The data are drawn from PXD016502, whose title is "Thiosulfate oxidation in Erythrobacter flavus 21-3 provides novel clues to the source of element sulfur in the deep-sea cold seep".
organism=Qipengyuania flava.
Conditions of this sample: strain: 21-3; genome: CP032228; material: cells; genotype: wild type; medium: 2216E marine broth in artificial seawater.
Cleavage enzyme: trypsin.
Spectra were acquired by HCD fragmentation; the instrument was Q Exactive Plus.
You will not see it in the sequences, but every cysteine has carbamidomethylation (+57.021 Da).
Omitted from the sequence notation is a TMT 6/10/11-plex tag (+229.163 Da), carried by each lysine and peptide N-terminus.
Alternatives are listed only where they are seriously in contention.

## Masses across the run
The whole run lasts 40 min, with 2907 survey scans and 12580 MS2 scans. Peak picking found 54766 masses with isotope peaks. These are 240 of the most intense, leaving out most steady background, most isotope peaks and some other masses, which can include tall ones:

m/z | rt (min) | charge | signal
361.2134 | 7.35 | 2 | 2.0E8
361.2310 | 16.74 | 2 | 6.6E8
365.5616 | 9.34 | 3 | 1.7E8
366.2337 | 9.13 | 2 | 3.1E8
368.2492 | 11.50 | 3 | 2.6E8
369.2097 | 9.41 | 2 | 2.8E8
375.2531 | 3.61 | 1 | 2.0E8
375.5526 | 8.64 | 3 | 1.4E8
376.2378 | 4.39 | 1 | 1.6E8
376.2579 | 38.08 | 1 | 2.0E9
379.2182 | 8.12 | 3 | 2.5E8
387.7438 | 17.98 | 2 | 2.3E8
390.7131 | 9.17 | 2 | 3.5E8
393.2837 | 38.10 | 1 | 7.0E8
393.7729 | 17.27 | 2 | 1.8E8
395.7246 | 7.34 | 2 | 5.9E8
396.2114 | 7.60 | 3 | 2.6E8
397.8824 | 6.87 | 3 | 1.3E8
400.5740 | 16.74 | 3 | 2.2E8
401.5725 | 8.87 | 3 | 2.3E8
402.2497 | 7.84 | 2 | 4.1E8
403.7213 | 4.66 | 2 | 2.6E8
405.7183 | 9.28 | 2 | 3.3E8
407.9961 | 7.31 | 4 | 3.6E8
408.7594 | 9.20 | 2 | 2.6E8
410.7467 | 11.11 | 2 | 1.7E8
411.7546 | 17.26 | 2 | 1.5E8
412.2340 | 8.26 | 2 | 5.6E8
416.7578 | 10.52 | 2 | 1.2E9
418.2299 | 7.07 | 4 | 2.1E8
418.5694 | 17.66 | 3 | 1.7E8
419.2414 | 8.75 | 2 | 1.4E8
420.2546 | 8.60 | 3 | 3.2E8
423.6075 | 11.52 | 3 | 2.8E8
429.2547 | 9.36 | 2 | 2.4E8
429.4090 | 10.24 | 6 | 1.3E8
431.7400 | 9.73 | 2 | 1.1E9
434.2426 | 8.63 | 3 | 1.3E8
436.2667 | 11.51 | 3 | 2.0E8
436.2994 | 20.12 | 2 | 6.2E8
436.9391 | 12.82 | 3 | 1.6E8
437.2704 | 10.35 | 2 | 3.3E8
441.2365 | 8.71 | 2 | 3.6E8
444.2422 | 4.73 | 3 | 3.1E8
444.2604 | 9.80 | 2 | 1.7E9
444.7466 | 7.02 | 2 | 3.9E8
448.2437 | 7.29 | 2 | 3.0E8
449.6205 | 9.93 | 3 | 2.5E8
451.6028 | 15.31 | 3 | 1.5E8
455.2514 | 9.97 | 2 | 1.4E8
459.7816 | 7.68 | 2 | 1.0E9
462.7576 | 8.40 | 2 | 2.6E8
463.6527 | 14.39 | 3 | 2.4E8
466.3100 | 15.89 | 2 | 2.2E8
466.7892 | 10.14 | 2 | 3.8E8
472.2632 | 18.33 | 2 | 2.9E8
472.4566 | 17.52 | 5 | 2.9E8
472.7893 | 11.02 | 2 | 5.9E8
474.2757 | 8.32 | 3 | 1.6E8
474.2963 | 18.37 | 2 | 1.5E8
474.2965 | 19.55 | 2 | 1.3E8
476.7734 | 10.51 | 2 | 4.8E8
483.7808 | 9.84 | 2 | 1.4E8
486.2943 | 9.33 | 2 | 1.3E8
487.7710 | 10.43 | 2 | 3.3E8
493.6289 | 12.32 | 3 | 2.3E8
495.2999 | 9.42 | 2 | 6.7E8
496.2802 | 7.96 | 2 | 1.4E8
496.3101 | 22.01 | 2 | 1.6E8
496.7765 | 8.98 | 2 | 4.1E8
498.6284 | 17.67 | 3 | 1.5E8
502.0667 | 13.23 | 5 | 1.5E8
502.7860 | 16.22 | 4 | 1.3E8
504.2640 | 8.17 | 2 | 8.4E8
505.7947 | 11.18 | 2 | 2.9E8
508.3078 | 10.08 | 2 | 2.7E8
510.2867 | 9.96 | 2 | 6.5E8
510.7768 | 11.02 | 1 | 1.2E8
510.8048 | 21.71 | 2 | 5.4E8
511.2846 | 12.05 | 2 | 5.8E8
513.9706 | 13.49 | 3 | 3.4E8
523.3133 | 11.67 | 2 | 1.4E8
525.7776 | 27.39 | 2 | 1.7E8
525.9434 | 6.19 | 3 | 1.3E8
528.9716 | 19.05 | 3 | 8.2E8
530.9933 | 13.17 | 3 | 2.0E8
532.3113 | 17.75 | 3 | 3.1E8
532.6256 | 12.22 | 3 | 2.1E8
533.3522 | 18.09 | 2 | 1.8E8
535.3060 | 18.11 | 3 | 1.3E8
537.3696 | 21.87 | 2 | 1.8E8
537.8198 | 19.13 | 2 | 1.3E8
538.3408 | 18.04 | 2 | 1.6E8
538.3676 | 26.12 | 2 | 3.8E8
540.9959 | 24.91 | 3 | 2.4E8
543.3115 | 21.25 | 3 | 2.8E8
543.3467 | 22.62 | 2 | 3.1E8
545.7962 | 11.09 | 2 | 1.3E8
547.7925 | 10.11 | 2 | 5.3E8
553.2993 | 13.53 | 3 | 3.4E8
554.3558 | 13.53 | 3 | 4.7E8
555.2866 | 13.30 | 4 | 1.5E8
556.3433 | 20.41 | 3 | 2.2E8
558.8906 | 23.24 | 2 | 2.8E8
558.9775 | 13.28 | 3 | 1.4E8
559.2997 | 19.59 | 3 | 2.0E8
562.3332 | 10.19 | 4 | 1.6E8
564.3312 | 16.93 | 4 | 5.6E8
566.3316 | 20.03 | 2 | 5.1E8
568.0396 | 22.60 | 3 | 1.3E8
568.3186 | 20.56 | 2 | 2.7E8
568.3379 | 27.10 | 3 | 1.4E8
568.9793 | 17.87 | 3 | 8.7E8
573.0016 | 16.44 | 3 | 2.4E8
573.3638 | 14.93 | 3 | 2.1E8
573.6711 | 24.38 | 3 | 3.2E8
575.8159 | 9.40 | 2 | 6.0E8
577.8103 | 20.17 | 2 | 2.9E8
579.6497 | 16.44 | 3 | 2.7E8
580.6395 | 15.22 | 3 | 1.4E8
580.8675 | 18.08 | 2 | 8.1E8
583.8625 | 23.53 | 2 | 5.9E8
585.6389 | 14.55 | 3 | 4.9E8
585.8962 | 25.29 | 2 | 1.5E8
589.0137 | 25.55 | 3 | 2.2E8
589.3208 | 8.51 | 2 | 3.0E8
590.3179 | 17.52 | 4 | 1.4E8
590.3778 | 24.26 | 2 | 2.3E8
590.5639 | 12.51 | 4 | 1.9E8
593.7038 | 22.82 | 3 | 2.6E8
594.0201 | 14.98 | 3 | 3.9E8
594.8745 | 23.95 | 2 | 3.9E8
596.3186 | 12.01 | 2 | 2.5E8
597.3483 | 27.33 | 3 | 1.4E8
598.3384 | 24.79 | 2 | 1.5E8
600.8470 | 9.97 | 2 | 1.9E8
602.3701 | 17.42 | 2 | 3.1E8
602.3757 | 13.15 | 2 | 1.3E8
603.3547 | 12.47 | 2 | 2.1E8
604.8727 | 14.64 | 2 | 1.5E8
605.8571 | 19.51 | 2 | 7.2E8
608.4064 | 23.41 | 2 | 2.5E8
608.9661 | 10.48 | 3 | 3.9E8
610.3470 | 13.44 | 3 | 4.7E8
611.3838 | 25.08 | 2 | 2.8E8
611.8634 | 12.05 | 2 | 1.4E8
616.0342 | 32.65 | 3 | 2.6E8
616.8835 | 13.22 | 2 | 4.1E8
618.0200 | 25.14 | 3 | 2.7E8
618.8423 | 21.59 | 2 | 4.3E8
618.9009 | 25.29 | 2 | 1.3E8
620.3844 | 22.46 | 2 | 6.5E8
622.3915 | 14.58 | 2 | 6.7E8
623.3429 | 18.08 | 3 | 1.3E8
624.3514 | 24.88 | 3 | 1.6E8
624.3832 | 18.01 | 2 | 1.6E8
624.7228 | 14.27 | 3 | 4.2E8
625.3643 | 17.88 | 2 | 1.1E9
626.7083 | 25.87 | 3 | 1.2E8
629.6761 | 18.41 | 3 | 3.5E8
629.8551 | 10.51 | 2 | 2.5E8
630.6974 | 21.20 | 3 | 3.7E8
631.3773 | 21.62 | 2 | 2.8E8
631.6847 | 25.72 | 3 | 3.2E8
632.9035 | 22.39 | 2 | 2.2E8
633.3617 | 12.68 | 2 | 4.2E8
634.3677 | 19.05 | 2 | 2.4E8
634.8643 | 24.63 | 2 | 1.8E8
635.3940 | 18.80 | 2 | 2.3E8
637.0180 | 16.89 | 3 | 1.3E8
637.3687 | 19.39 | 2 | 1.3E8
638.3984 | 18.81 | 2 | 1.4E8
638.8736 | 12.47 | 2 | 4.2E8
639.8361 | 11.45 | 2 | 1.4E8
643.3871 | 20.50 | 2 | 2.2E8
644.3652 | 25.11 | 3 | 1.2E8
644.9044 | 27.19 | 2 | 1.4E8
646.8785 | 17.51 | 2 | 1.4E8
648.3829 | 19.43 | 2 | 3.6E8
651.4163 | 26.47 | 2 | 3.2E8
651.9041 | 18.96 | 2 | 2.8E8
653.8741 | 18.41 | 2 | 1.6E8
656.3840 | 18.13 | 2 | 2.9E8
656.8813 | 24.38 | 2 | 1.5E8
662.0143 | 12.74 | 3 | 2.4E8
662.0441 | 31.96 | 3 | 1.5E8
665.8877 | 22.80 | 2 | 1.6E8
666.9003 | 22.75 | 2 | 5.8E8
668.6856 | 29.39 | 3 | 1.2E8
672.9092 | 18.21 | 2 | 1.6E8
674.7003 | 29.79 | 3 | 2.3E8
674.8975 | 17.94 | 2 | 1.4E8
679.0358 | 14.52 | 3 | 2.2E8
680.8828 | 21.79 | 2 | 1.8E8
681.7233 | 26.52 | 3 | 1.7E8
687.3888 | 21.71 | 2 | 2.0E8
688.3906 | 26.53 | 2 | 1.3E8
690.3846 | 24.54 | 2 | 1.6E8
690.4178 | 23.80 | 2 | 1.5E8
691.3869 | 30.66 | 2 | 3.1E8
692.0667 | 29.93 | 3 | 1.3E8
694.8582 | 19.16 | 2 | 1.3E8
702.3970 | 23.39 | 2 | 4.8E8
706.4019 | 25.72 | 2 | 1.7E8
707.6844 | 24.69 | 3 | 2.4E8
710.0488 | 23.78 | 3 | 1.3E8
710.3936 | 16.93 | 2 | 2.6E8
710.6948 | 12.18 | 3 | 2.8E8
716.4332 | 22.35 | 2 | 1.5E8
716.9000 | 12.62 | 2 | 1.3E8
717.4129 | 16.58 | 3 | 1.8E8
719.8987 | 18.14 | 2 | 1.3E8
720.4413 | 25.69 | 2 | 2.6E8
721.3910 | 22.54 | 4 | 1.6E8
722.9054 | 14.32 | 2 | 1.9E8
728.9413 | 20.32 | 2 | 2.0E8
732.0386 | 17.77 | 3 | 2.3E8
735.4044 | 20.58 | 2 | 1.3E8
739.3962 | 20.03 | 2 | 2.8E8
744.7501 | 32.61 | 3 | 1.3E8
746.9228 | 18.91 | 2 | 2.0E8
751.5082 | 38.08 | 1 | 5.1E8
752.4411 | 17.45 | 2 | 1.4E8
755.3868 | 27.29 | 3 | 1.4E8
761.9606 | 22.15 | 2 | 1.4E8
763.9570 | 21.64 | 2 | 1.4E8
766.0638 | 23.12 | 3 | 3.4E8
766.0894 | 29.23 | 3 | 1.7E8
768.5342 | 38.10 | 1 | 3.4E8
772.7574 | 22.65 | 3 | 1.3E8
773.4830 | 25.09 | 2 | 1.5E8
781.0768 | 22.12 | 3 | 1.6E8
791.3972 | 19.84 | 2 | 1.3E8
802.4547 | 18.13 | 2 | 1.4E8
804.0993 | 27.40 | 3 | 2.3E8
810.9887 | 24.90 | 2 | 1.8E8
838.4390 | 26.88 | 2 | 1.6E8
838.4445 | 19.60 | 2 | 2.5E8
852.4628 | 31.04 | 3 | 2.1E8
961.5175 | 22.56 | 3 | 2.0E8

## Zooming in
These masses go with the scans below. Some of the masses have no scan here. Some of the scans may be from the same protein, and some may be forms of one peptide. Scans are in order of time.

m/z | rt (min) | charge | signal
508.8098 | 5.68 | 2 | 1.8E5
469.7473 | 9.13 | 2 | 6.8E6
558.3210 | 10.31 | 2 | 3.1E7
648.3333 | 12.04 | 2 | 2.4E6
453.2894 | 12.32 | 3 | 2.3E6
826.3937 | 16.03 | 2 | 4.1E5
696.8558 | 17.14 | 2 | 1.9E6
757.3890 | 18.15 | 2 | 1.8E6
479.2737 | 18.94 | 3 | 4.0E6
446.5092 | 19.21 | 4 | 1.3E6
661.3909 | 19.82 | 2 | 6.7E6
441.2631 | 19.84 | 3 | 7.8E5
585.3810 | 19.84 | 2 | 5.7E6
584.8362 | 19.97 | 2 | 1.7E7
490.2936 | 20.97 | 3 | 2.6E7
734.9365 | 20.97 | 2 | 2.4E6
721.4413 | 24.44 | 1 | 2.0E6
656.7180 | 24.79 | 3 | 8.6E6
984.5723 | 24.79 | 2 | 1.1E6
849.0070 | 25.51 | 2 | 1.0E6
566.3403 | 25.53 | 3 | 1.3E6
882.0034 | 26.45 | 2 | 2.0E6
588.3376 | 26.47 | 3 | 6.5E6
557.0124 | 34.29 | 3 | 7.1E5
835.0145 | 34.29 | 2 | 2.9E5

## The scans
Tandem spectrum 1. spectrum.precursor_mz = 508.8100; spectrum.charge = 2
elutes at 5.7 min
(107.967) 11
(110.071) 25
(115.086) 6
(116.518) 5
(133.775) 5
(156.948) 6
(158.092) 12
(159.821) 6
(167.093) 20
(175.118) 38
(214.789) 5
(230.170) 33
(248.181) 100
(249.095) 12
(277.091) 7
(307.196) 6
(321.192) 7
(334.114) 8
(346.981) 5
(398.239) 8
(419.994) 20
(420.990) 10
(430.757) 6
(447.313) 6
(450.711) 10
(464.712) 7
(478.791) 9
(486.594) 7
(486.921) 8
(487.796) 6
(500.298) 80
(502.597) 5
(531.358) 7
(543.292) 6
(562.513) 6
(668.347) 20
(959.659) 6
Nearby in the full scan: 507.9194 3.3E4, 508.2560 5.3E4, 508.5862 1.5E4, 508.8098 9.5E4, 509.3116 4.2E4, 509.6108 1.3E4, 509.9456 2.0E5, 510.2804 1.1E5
Annotation: -
Top candidate: unidentified

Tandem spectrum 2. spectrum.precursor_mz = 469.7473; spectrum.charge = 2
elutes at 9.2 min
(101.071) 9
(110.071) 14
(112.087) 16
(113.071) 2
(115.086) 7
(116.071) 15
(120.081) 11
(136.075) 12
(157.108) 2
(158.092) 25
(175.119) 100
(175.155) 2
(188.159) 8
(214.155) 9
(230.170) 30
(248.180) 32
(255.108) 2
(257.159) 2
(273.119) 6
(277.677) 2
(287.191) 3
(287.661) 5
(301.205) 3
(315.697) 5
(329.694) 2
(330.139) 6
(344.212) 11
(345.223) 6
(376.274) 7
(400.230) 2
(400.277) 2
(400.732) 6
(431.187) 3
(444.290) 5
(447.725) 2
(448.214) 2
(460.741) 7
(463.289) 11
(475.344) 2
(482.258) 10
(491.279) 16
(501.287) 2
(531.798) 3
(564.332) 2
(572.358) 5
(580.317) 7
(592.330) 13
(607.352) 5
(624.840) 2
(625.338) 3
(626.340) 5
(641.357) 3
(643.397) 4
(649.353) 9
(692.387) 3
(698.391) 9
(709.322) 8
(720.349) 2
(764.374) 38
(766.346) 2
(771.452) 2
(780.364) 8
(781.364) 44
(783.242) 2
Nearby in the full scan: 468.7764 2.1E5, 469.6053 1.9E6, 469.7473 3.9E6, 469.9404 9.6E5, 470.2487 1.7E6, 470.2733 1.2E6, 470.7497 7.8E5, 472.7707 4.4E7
Annotation: y1 at 175.119; b6 at 764.374; cleaved tag at 230.170; y1-NH3 at 158.092; b3 at 491.279; imm. R-NH3 at 112.087; b4 at 592.330; b2 at 344.212; imm. F at 120.081; a3 at 463.289; b5 at 649.353; precursor-H2O^2 at 460.741; y3-NH3 at 330.139; y2-NH3 at 273.119; b1 at 287.191; y4-NH3 at 431.187; a4 at 564.332; y1-H2O at 157.108; y4 at 448.214
Top candidate: GGFTGDR
Posterior probability: 99%
From: Alpha-amylase (EKJ_15330, A0A3T1CI66, Qipengyuania flava)

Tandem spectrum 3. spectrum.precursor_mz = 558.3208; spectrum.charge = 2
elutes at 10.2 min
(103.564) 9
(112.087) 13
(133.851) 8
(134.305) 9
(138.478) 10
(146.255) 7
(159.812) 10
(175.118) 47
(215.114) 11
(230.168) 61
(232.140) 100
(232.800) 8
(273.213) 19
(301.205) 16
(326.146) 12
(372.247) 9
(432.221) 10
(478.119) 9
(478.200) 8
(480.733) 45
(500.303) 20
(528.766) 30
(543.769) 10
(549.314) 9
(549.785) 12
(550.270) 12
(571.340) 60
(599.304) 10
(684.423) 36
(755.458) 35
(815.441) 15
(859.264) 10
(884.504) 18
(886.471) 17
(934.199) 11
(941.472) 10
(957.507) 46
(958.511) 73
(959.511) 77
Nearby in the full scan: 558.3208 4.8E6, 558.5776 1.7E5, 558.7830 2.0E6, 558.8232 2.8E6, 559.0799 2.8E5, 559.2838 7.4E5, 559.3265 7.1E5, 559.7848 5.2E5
Annotation: y2 at 232.140; cleaved tag at 230.168; b4 at 571.340; y1 at 175.118; b5 at 684.423; b6 at 755.458; b3 at 500.303; a1 at 273.213; b7 at 884.504; b1 at 301.205; y8 at 815.441; imm. R-NH3 at 112.087; y2-NH3 at 215.114; y4 at 432.221; precursor-H2O^2 at 549.314; b2 at 372.247
Top candidate: AAQAIAEGR
Posterior probability: 99%
From: Acetyl-CoA acetyltransferase (EKJ_23470, A0A3T1CKN5, Qipengyuania flava)

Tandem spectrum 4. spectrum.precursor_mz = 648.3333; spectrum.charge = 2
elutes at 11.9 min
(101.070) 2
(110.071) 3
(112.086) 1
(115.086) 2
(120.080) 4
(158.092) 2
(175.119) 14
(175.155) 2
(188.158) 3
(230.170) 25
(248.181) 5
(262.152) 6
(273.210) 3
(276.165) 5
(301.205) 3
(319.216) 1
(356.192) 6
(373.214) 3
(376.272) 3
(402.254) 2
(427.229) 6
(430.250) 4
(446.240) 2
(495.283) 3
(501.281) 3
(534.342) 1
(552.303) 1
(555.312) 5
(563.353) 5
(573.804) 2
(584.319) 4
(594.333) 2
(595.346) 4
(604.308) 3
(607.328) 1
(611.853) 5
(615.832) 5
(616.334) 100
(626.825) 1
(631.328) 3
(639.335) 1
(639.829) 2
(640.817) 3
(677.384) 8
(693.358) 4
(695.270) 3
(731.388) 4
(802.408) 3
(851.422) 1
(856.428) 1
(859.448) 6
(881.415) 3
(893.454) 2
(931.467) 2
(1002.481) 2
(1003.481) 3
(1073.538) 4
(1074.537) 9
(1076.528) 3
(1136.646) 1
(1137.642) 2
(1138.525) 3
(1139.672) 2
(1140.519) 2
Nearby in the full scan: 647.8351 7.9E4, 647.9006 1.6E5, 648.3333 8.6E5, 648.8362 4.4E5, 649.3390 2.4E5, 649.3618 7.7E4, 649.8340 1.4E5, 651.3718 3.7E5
Annotation: precursor-CH4SO^2 at 616.334; cleaved tag at 230.170; y1 at 175.119; b6-CH4SO at 859.448; y3-NH3 at 356.192; y2 at 276.165; b5-CH4SO at 731.388; b2 at 430.250; imm. F at 120.080; b4-CH4SO at 584.319; b3 at 501.281; a1 at 273.210; b1 at 301.205; y5-NH3 at 631.328; b7-NH3 at 1003.481; y3 at 373.214; precursor-NH3^2 at 639.829; imm. Q at 101.070; b7-H2O at 1002.481; a2 at 402.254; y1-NH3 at 158.092; imm. R-NH3 at 112.086; precursor-H2O^2 at 639.335
Top candidate: AEAM[Oxidation]FQPTR
Posterior probability: 75%
Not ruled out: none of these, probability 25%
From: Reverse transcriptase domain-containing protein (D0Y83_00620, A0A5P6N7H0, Qipengyuania flava), if the peptide is right

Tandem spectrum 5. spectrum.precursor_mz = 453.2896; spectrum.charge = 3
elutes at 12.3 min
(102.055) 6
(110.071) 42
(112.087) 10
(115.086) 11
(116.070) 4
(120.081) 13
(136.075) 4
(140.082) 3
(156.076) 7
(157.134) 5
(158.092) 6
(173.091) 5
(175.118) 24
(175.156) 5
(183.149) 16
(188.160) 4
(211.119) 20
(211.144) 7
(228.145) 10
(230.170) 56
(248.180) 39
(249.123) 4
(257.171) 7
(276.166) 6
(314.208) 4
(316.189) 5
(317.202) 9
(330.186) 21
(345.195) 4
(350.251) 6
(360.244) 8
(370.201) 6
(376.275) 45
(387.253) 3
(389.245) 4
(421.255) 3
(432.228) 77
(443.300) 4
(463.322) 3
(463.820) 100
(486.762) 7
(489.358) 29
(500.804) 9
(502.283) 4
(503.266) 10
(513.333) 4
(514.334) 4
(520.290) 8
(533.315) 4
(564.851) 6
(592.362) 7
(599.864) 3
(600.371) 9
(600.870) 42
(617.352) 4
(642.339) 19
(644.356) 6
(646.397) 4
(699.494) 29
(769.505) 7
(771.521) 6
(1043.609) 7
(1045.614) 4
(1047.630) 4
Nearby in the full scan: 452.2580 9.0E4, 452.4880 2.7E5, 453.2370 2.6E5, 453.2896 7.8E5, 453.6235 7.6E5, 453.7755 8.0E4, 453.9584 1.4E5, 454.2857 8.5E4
Annotation: y6^2 at 463.820; b2 at 432.228; cleaved tag at 230.170; y1 at 376.275; y4 at 699.494; y2 at 489.358; b4^2 at 330.186; b4-NH3 at 642.339; internal-PI-CO at 183.149; imm. R-NH3 at 112.087; b3 at 503.266; internal-AR at 228.145; b1 at 317.202; internal-PI at 211.144; b5-NH3^2 at 370.201; y4^2 at 350.251
Top candidate: SDARPIIK
Posterior probability: 99%
From: HD family hydrolase (D0Y83_00120, A0A5P6NF03, Qipengyuania flava)

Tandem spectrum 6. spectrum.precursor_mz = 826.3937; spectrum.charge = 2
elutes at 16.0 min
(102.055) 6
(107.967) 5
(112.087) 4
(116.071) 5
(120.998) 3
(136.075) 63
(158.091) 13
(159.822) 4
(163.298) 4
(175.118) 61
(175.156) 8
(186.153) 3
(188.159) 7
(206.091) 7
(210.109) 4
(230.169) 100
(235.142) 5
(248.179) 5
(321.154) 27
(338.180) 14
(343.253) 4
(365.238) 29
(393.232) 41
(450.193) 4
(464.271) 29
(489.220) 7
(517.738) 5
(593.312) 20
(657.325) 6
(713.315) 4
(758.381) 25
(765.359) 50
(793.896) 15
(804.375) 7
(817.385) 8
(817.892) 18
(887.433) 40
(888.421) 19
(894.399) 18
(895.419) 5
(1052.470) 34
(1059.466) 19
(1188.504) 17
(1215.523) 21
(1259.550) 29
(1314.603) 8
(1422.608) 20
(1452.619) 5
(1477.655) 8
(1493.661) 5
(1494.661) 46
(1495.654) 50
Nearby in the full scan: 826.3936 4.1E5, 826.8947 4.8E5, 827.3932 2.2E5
Annotation: cleaved tag at 230.169; imm. Y at 136.075; y1 at 175.118; b5 at 765.359; b1 at 393.232; y7 at 887.433; b8 at 1052.470; b2 at 464.271; y11 at 1259.550; a1 at 365.238; y2-NH3 at 321.154; y6 at 758.381; b9 at 1215.523; b3 at 593.312; y9 at 1059.466; b6 at 894.399; y10 at 1188.504; y2 at 338.180; y1-NH3 at 158.091; precursor-H2O^2 at 817.385; b11 at 1477.655; b10 at 1314.603; y5 at 657.325; imm. E at 102.055; imm. R-NH3 at 112.087
Top candidate: YAEGDETGYVYR
Posterior probability: 99%
From: Alpha-amylase (EKJ_15330, A0A3T1CI66, Qipengyuania flava)

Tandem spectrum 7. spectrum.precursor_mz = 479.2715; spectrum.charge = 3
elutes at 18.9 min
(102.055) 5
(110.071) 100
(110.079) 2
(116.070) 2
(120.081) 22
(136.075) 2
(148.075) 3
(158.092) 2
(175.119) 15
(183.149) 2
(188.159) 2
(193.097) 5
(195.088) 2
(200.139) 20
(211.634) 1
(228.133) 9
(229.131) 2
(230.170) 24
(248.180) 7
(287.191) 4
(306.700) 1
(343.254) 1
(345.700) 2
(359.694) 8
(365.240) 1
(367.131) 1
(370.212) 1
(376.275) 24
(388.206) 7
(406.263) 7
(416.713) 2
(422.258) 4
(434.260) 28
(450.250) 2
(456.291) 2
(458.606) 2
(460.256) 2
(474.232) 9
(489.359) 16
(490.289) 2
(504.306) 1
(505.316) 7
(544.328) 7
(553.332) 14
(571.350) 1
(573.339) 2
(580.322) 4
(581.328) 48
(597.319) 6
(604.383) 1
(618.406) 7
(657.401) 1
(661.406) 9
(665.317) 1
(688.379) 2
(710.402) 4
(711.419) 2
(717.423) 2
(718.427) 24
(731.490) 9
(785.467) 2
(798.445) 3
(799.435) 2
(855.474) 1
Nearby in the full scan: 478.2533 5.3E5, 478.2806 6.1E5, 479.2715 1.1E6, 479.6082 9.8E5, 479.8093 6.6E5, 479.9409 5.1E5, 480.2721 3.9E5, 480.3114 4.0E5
Annotation: imm. H at 110.071; b3 at 581.328; b2 at 434.260; cleaved tag at 230.170; y5 at 718.427; y1 at 376.275; imm. F at 120.081; y2 at 489.359; a3 at 553.332; b7^2 at 474.232; y4 at 661.406; b4^2 at 359.694; a2 at 406.263; b5^2 at 388.206; b1 at 287.191; internal-HG at 195.088; b6^2 at 416.713; y3 at 604.383
Top candidate: GFFHGGDLK
Posterior probability: 90%
From: Alpha-amylase (EKJ_15330, A0A3T1CI66, Qipengyuania flava)

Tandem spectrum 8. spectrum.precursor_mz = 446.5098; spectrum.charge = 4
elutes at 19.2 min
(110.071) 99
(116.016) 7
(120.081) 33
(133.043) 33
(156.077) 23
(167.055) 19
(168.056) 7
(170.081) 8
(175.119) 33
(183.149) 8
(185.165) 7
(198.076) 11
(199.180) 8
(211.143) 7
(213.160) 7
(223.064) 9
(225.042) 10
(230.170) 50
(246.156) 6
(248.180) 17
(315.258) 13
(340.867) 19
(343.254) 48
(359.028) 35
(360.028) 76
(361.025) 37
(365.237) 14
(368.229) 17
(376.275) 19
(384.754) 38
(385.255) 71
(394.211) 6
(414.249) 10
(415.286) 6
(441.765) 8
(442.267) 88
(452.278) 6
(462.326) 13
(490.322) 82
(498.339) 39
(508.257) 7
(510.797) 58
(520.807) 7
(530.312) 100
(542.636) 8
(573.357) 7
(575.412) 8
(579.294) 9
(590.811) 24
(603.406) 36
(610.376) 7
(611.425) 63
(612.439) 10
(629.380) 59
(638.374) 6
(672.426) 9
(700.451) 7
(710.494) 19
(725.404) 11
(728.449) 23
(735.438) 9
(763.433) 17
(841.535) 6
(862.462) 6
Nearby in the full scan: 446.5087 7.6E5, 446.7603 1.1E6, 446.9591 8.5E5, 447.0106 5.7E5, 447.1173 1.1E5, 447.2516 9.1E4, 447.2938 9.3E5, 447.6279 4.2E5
Annotation: -
Top candidate: no peptide assigned

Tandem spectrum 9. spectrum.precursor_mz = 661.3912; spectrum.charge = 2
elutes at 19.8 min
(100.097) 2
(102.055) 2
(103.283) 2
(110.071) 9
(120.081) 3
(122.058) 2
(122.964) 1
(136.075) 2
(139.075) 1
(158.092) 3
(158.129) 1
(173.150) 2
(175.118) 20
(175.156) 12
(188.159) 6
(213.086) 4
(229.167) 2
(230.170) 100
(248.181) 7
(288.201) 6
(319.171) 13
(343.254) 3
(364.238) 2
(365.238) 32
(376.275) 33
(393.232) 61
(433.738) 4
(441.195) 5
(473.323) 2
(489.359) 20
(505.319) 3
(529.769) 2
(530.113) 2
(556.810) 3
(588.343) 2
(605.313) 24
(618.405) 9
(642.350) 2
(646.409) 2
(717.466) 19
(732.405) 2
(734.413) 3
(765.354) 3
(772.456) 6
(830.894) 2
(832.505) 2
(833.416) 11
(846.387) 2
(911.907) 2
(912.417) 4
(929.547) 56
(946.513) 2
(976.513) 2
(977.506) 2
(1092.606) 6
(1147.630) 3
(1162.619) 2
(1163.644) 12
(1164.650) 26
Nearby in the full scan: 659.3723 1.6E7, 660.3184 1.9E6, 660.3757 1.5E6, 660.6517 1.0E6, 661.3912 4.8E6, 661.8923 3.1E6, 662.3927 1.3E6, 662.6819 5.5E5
Annotation: cleaved tag at 230.170; b1 at 393.232; y6 at 929.547; y1 at 376.275; a1 at 365.238; b3 at 605.313; y2 at 489.359; y4 at 717.466; b5 at 833.416; y3 at 618.405; internal-PDVE at 441.195; internal-PD at 213.086; y5 at 832.505; imm. Y at 136.075; imm. E at 102.055; b6 at 946.513
Top candidate: YPDVEIK
Posterior probability: 99%
From: Acetyl-CoA acetyltransferase (EKJ_23470, A0A3T1CKN5, Qipengyuania flava)

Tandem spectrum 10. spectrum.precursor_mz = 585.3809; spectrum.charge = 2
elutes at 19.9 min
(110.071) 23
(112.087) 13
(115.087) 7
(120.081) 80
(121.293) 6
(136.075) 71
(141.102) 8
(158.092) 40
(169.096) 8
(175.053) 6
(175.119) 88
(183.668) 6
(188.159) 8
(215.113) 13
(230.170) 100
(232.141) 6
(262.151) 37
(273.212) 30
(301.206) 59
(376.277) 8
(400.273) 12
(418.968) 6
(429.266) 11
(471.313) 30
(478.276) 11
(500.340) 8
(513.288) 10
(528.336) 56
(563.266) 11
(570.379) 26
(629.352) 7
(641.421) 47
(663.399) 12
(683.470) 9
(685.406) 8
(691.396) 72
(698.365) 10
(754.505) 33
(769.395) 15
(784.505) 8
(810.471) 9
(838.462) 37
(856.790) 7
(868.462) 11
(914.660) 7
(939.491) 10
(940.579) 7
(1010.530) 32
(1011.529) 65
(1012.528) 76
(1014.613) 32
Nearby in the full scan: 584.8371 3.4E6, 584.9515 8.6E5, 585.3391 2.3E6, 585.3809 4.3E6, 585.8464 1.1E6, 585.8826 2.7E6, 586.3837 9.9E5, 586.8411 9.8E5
Annotation: cleaved tag at 230.170; y1 at 175.119; b1 at 301.206; b3 at 528.336; b4 at 641.421; y1-NH3 at 158.092; b5 at 754.505; a1 at 273.212; imm. R-NH3 at 112.087; b2 at 429.266; a3 at 500.340
Top candidate: AQVLILQR
Posterior probability: 75%
Not ruled out: none of these, probability 25%
From: Replication-associated recombination protein A (D0Y83_07235, A0A5P6NAN3, Qipengyuania flava), if the peptide is right
Probable second peptide in the scan: AVAGYFVGR/2 at m/z 584.84, with y2 at 232.141; b2 at 400.273; b3 at 471.313; y4 at 478.276; b5 at 691.396; y6 at 698.365; y7 at 769.395; b6 at 838.462

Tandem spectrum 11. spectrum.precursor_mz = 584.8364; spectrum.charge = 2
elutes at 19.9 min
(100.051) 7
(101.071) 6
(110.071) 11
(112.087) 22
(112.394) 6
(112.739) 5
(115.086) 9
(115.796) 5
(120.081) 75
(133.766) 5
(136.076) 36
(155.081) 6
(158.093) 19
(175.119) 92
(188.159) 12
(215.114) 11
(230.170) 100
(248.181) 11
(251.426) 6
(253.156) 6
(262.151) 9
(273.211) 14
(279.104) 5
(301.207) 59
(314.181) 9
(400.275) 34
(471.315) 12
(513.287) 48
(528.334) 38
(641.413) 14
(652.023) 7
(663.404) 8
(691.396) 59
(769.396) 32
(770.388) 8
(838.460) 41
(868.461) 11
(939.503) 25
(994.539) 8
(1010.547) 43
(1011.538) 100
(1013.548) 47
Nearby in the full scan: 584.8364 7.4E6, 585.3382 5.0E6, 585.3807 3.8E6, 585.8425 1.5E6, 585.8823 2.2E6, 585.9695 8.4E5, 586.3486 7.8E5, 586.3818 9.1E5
Annotation: cleaved tag at 230.170; y1 at 175.119; imm. F at 120.081; b5 at 691.396; b1 at 301.207; b6 at 838.460; b4 at 528.334; imm. Y at 136.076; b2 at 400.275; y7 at 769.396; imm. R-NH3 at 112.087; y1-NH3 at 158.093; a1 at 273.211; b3 at 471.315; y2-NH3 at 215.114; y8 at 868.461; y3-NH3 at 314.181; a5 at 663.404
Top candidate: AVAGYFVGR
Posterior probability: 99%
From: Reverse transcriptase domain-containing protein (D0Y83_00620, A0A5P6N7H0, Qipengyuania flava)

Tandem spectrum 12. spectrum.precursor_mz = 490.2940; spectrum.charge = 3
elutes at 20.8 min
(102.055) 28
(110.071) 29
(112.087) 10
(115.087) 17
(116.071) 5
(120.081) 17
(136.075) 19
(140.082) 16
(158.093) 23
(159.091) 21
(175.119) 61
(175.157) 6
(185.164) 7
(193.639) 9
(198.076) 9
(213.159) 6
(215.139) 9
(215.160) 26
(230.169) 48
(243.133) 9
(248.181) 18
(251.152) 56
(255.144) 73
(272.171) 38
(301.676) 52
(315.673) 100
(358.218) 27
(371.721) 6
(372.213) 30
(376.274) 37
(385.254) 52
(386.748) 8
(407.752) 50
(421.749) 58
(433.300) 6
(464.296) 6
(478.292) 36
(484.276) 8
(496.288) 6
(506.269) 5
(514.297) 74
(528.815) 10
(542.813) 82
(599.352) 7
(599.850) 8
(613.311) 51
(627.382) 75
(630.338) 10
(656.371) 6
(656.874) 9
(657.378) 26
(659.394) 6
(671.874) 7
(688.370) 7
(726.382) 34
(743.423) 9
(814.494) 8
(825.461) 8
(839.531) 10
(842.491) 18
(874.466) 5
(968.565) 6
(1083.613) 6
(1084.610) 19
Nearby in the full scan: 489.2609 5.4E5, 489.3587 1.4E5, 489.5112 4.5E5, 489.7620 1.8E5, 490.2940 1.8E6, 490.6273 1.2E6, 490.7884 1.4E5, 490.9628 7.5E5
Annotation: b3^2 at 315.673; b7^2 at 542.813; y5 at 627.382; y4 at 514.297; y2-NH3 at 255.144; y1 at 175.119; b5^2 at 421.749; b2^2 at 251.152; y3 at 385.254; b3-NH3 at 613.311; cleaved tag at 230.169; y2 at 272.171; b6^2 at 478.292; b4^2 at 372.213; imm. E at 102.055; y1-NH3 at 158.093; b7 at 1084.610; b5 at 842.491; imm. R-NH3 at 112.087; y7 at 839.531; b3 at 630.338; internal-EL at 243.133; b4 at 743.423; b1^2 at 193.639; internal-EL-CO at 215.139; b8^2 isotope at 599.850; b2-NH3 at 484.276; b5-NH3 at 825.461; a5 at 814.494; b8^2 at 599.352; internal-LV-CO at 185.164; y9 at 1083.613; y8 at 968.565; y4-H2O at 496.288; internal-LV at 213.159
Top candidate: RDELVIEIPR
Posterior probability: 99%
From: Peptidyl-prolyl cis-trans isomerase (EKJ_13200, A0A3T1CHS7, Qipengyuania flava)

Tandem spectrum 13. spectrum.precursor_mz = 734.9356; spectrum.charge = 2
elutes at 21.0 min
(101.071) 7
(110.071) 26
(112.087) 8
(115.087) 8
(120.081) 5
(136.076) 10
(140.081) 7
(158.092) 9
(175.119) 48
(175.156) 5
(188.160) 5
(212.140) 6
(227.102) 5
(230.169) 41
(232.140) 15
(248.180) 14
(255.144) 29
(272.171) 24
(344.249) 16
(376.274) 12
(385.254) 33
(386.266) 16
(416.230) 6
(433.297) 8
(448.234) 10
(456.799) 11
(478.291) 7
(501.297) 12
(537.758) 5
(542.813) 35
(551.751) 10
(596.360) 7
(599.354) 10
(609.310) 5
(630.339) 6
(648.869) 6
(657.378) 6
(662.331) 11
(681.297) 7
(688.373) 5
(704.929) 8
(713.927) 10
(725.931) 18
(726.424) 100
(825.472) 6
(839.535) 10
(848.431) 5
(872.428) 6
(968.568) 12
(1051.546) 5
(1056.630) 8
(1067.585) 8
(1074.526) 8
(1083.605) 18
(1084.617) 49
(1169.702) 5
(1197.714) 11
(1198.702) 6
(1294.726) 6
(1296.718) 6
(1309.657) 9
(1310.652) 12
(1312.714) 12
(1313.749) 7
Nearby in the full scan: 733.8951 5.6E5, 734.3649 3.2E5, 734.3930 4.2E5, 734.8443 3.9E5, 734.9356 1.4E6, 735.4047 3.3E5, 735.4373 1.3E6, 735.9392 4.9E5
Same neutral mass as scan 12, at another charge and at about the same time. The peaks in common include that scan's b7^2, b8^2, y1, y2, y3, y7, y8 and y9.
Annotation: precursor-NH3^2 at 726.424; b7 at 1084.617; y1 at 175.119; cleaved tag at 230.169; b7^2 at 542.813; y3 at 385.254; y2-NH3 at 255.144; y2 at 272.171; y9 at 1083.605; precursor-H2O^2 at 725.931; b2 at 501.297; y8 at 968.568; b8^2 at 599.354; y7 at 839.535; y1-NH3 at 158.092; imm. R-NH3 at 112.087; b7-NH3 at 1067.585; a7 at 1056.630; b6^2 at 478.291; b3 at 630.339; b5-NH3 at 825.472
Top candidate: RDELVIEIPR
Posterior probability: 99%
From: Peptidyl-prolyl cis-trans isomerase (EKJ_13200, A0A3T1CHS7, Qipengyuania flava)

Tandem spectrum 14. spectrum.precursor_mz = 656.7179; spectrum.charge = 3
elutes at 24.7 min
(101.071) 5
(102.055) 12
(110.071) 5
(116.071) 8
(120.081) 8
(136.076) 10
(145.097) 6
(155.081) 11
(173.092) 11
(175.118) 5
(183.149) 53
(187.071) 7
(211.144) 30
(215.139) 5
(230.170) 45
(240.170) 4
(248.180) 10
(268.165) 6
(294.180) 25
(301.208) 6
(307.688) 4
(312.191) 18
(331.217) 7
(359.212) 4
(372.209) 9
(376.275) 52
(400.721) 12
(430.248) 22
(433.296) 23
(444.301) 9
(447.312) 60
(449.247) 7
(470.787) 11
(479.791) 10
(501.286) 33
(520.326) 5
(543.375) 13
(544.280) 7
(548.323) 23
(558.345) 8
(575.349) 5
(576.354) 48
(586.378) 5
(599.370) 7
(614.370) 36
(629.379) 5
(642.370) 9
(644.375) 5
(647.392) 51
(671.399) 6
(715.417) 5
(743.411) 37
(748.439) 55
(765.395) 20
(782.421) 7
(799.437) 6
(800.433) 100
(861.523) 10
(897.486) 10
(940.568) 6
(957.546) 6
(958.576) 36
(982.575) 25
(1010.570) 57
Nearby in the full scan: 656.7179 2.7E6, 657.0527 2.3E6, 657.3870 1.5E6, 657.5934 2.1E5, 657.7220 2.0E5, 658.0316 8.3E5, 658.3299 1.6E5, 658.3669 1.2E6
Annotation: b6 at 800.433; y2 at 447.312; b8 at 1010.570; y5 at 748.439; internal-PL-CO at 183.149; y1 at 376.275; y4 at 647.392; y3 at 576.354; cleaved tag at 230.170; b5 at 743.411; b4 at 614.370; y7 at 958.576; b3 at 501.286; internal-PL at 211.144; internal-PLT-H2O at 294.180; a8 at 982.575; b2 at 430.248; internal-PLT at 312.191; imm. E at 102.055; y7-H2O^2 at 470.787; internal-TA at 173.092; internal-GP at 155.081; b7 at 897.486; y7^2 at 479.791; y6 at 861.523; y3-H2O at 558.345; internal-EG at 187.071; b6-H2O at 782.421; internal-GPL at 268.165; y7-H2O at 940.568; internal-TA-CO at 145.097; b1 at 301.208; a4 at 586.378; y4-H2O at 629.379; a5 at 715.417; internal-LT at 215.139
Top candidate: AEALEGPLPLTAEAK
Posterior probability: 99%
From: Replication-associated recombination protein A (D0Y83_07235, A0A5P6NAN3, Qipengyuania flava)

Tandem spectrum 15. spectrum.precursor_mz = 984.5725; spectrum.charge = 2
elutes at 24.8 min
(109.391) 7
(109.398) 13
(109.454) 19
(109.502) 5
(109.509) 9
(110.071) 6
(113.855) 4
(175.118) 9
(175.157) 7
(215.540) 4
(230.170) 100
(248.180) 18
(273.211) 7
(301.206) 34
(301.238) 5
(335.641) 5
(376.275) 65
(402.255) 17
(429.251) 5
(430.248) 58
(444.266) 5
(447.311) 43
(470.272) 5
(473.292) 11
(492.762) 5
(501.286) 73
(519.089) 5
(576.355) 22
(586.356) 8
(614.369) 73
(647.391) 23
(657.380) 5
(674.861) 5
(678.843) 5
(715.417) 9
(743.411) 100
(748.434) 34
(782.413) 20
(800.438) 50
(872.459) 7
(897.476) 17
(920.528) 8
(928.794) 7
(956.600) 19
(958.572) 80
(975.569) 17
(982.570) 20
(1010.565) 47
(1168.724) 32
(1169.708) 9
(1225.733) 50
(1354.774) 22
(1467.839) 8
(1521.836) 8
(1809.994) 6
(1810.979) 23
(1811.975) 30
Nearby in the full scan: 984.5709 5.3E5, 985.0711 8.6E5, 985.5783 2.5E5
The same neutral mass as scan 14, in a different charge state and at about the same time. Recurring here: scan 14's b7, b8, y1, y2, y3, y4, y5 and y7.
Annotation: cleaved tag at 230.170; b5 at 743.411; y7 at 958.572; b3 at 501.286; b4 at 614.369; y1 at 376.275; b2 at 430.248; y10 at 1225.733; b6 at 800.438; b8 at 1010.565; y2 at 447.311; y5 at 748.434; b1 at 301.206; y9 at 1168.724; y4 at 647.391; y11 at 1354.774; y3 at 576.355; b6-H2O at 782.413; a8 at 982.570; b7 at 897.476; precursor-H2O^2 at 975.569; a2 at 402.255; a3 at 473.292; a5 at 715.417; y12 at 1467.839; b13 at 1521.836; a1 at 273.211
Top candidate: AEALEGPLPLTAEAK
Posterior probability: 99%
From: Replication-associated recombination protein A (D0Y83_07235, A0A5P6NAN3, Qipengyuania flava)

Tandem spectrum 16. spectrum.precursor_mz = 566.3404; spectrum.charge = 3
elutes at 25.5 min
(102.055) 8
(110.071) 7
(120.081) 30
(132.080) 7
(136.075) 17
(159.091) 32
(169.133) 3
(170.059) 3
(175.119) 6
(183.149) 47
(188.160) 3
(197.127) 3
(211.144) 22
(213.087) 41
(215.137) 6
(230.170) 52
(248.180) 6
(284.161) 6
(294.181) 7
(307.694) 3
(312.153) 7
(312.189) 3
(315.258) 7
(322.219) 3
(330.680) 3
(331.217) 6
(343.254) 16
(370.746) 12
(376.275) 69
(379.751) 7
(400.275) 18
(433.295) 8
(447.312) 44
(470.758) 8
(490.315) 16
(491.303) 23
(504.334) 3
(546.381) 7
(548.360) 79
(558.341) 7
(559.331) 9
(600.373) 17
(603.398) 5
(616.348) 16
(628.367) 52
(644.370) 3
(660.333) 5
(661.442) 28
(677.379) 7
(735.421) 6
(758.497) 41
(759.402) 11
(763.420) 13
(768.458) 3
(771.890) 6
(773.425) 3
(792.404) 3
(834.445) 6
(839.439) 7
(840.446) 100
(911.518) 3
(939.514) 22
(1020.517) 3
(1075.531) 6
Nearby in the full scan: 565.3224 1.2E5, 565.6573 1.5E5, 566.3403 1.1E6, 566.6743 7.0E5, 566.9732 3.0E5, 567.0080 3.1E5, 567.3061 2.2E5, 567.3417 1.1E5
Annotation: b6 at 840.446; y3 at 548.360; y1 at 376.275; b4 at 628.367; cleaved tag at 230.170; internal-PL-CO at 183.149; y2 at 447.312; internal-PD at 213.087; y5 at 758.497; y4 at 661.442; b7 at 939.514; internal-PL at 211.144; b2 at 400.275; a4 at 600.373; b1 at 343.254; y5-H2O^2 at 370.746; a1 at 315.258; y5^2 at 379.751; internal-PLT-H2O at 294.181; internal-PDV at 312.153; internal-LT at 215.137; a7 at 911.518; internal-PLT at 312.189; y4-H2O^2 at 322.219; internal-VP at 197.127; internal-VP-CO at 169.133
Top candidate: IGPMPDVPLTAK
Posterior probability: 99%
From: tRNA-specific 2-thiouridylase MnmA (mnmA, A0A5P6N8F5, Qipengyuania flava)

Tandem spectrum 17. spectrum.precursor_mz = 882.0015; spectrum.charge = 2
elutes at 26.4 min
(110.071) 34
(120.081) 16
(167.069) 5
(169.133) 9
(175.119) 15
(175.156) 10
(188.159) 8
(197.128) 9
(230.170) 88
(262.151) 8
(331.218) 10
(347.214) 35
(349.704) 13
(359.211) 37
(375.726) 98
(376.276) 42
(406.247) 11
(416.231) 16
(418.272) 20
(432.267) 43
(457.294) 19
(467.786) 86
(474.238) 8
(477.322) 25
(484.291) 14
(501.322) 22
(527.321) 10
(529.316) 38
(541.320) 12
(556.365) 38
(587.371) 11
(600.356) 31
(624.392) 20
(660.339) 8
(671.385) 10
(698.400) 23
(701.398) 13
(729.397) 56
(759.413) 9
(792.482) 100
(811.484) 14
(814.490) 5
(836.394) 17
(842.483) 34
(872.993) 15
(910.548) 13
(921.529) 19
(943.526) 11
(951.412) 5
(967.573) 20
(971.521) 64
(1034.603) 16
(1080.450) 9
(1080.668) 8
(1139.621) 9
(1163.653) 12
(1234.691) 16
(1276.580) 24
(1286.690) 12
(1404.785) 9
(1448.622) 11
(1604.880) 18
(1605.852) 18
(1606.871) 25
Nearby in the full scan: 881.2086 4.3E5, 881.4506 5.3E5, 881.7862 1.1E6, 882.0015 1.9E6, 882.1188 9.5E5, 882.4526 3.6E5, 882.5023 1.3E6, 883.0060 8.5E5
Annotation: y5 at 792.482; cleaved tag at 230.170; b7 at 971.521; b5 at 729.397; y1 at 376.276; b3 at 529.316; b1 at 359.211; b6 at 842.483; b4 at 600.356; y2 at 477.322; a3 at 501.322; y3 at 624.392; y6 at 921.529; b2 at 416.231; imm. F at 120.081; y7 at 1034.603; y9 at 1234.691; precursor-H2O^2 at 872.993; a5 at 701.398; b10 at 1286.690; y8 at 1163.653; a7 at 943.526; a1 at 331.218; y11 at 1404.785; b9 at 1139.621; a6 at 814.490
Top candidate: EGLAELEPAFTK
Posterior probability: 99%
From: Acetyl-CoA acetyltransferase (EKJ_23470, A0A3T1CKN5, Qipengyuania flava)
Probable second peptide in the scan: GVAVHGLAFIGDPVEDSEATICR/3 at m/z 881.45, with y1 at 175.119; b3 at 457.294; b4 at 556.365; y7 at 836.394; y11 at 1276.580

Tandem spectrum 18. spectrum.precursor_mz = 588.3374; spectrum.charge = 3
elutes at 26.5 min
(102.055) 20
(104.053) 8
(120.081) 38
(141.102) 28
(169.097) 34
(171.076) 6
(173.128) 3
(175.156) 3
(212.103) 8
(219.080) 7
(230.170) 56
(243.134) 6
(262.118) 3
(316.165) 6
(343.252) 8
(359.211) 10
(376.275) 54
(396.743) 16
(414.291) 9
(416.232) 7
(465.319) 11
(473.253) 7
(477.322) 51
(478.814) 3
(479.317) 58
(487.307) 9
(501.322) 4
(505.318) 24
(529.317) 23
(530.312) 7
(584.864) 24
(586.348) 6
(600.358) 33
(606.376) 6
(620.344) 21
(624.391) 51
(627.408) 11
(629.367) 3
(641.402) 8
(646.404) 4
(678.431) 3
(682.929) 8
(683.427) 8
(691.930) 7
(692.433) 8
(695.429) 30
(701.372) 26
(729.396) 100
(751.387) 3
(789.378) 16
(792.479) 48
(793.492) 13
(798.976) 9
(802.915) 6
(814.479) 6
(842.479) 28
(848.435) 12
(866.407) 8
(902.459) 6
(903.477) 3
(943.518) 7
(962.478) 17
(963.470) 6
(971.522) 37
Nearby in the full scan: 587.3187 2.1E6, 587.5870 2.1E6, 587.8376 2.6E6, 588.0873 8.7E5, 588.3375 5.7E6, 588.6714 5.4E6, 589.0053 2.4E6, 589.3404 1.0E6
Same neutral mass as scan 17, in a different charge state and at about the same time. Shared peaks include that scan's b4, b5, b6, b7, y1, y2, y3 and y5.
Annotation: b5 at 729.396; cleaved tag at 230.170; y1 at 376.275; y2 at 477.322; y3 at 624.391; y5 at 792.479; imm. F at 120.081; b7 at 971.522; internal-PA at 169.097; b4 at 600.358; y4 at 695.429; internal-PA-CO at 141.102; b6 at 842.479; b3 at 529.317; imm. E at 102.055; y5^2 at 396.743; b1 at 359.211; b2 at 416.232; internal-EL at 243.134; a6 at 814.479; internal-PAF at 316.165; y3-H2O at 606.376; a3 at 501.322
Top candidate: EGLAELEPAFTK
Posterior probability: 99%
From: Acetyl-CoA acetyltransferase (EKJ_23470, A0A3T1CKN5, Qipengyuania flava)

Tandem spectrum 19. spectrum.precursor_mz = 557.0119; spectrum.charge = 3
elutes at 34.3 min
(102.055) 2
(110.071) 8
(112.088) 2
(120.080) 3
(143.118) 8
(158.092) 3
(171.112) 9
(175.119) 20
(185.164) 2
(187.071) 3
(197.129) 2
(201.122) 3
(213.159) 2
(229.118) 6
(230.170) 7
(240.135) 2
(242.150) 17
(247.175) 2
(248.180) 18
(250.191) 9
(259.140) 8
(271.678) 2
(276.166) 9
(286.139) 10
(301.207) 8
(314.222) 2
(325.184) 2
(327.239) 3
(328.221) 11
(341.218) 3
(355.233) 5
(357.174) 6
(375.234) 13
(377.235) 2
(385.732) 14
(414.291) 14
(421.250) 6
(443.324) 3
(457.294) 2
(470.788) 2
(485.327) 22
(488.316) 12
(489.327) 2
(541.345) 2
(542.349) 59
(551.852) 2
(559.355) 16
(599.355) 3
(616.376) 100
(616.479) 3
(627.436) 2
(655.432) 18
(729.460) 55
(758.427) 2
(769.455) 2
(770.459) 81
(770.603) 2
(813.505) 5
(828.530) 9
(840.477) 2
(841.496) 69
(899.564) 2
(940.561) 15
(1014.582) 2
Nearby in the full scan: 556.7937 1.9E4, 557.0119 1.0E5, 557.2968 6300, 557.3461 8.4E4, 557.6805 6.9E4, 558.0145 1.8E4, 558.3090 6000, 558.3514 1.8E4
Annotation: y6 at 616.376; b6 at 770.459; b7 at 841.496; b4 at 542.349; y7 at 729.460; b3 at 485.327; y1 at 175.119; b5 at 655.432; internal-IAG at 242.150; y5 at 559.355; b8 at 940.561; b2 at 414.291; y3 at 375.234; y4 at 488.316; internal-GID at 286.139; internal-GI at 171.112; y8 at 828.530; y2 at 276.166; y2-NH3 at 259.140; internal-GI-CO at 143.118; b1 at 301.207; cleaved tag at 230.170; internal-AGID at 357.174; internal-ID at 229.118; internal-IAGI at 355.233; a7 at 813.505; internal-DA at 187.071; internal-AVLG at 341.218; internal-VT at 201.122; y1-NH3 at 158.092; y6-NH3 at 599.355; y9 at 899.564; a5 at 627.436; internal-VL-CO at 185.164; y5-H2O at 541.345; imm. R-NH3 at 112.088; internal-VL at 213.159
Top candidate: AIAGIDAVLGALVTR
Posterior probability: 99%
From: Argininosuccinate lyase (argH, A0A3T1CH22, Qipengyuania flava)

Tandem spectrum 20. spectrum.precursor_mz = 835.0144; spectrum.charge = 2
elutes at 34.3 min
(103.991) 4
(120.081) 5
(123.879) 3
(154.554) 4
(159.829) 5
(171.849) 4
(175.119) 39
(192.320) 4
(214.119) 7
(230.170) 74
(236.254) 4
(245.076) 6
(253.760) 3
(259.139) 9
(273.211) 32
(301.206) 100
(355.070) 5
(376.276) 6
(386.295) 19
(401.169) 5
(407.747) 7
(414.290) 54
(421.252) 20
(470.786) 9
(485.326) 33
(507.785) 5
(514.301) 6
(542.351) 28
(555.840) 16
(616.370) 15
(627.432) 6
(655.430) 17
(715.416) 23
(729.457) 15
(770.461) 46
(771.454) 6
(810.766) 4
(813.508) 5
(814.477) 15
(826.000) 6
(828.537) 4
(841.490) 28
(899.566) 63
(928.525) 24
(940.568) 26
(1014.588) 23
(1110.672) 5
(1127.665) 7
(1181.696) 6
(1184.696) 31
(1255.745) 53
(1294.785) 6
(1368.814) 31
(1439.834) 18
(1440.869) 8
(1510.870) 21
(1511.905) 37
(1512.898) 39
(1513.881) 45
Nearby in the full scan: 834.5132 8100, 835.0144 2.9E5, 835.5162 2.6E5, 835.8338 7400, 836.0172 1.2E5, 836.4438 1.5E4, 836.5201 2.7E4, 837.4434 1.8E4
Same neutral mass as scan 19, at another charge and at about the same time. Recurring here: scan 19's b6, b7, b8, y1, y6, y7, y8 and y9.
Annotation: b1 at 301.206; cleaved tag at 230.170; y9 at 899.566; b2 at 414.290; y13 at 1255.745; b6 at 770.461; y1 at 175.119; b3 at 485.326; a1 at 273.211; y12 at 1184.696; y14 at 1368.814; b4 at 542.351; b7 at 841.490; b8 at 940.568; y10 at 1014.588; a2 at 386.295; b5 at 655.430; y7 at 729.457; y6 at 616.370; y2-NH3 at 259.139; y11 at 1127.665; b12 at 1294.785; precursor-H2O^2 at 826.000; b11 at 1181.696; b10 at 1110.672; y8 at 828.537
Top candidate: AIAGIDAVLGALVTR
Posterior probability: 99%
From: Argininosuccinate lyase (argH, A0A3T1CH22, Qipengyuania flava)

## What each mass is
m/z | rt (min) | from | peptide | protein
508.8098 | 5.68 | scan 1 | unknown | -
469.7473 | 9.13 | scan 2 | GGFTGDR | Alpha-amylase (A0A3T1CI66)
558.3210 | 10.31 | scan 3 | AAQAIAEGR | Acetyl-CoA acetyltransferase (A0A3T1CKN5)
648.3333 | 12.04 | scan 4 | AEAM[Oxidation]FQPTR (uncertain) | Reverse transcriptase domain-containing protein (A0A5P6N7H0), if the peptide is right
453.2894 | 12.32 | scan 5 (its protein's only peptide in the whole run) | SDARPIIK | HD family hydrolase (A0A5P6NF03) (rests on one peptide)
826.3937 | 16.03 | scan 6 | YAEGDETGYVYR | Alpha-amylase (A0A3T1CI66)
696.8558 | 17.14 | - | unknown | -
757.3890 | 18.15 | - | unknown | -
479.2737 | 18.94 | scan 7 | GFFHGGDLK | Alpha-amylase (A0A3T1CI66)
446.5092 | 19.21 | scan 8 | unknown | -
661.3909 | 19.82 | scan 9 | YPDVEIK | Acetyl-CoA acetyltransferase (A0A3T1CKN5)
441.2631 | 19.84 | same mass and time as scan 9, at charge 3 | YPDVEIK | Acetyl-CoA acetyltransferase (A0A3T1CKN5)
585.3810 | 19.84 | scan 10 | AQVLILQR (uncertain) | Replication-associated recombination protein A (A0A5P6NAN3), if the peptide is right
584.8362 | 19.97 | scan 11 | AVAGYFVGR | Reverse transcriptase domain-containing protein (A0A5P6N7H0)
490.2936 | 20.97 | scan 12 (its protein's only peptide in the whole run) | RDELVIEIPR | Peptidyl-prolyl cis-trans isomerase (A0A3T1CHS7) (rests on one peptide)
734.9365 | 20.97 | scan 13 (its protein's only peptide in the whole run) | RDELVIEIPR | Peptidyl-prolyl cis-trans isomerase (A0A3T1CHS7) (rests on one peptide)
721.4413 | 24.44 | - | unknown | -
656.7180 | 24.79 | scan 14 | AEALEGPLPLTAEAK | Replication-associated recombination protein A (A0A5P6NAN3)
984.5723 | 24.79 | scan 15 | AEALEGPLPLTAEAK | Replication-associated recombination protein A (A0A5P6NAN3)
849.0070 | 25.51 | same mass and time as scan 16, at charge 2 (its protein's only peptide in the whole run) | IGPMPDVPLTAK | mnmA (rests on one peptide)
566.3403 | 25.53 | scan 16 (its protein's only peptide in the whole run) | IGPMPDVPLTAK | mnmA (rests on one peptide)
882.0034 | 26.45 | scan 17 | EGLAELEPAFTK | Acetyl-CoA acetyltransferase (A0A3T1CKN5)
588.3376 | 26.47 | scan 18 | EGLAELEPAFTK | Acetyl-CoA acetyltransferase (A0A3T1CKN5)
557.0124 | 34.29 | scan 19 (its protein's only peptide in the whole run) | AIAGIDAVLGALVTR | argH (rests on one peptide)
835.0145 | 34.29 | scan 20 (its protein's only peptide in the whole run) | AIAGIDAVLGALVTR | argH (rests on one peptide)

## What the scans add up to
- Scans 2, 6 and 7: 3 peptides of Alpha-amylase (EKJ_15330, A0A3T1CI66, Qipengyuania flava). These scans cover residues 58-64, 75-83 and 172-183 of its 609 residues.
- Scans 3, 9, 17 and 18: 3 peptides of Acetyl-CoA acetyltransferase (EKJ_23470, A0A3T1CKN5, Qipengyuania flava). These scans cover residues 187-195, 225-236 and 257-263 of its 422 residues.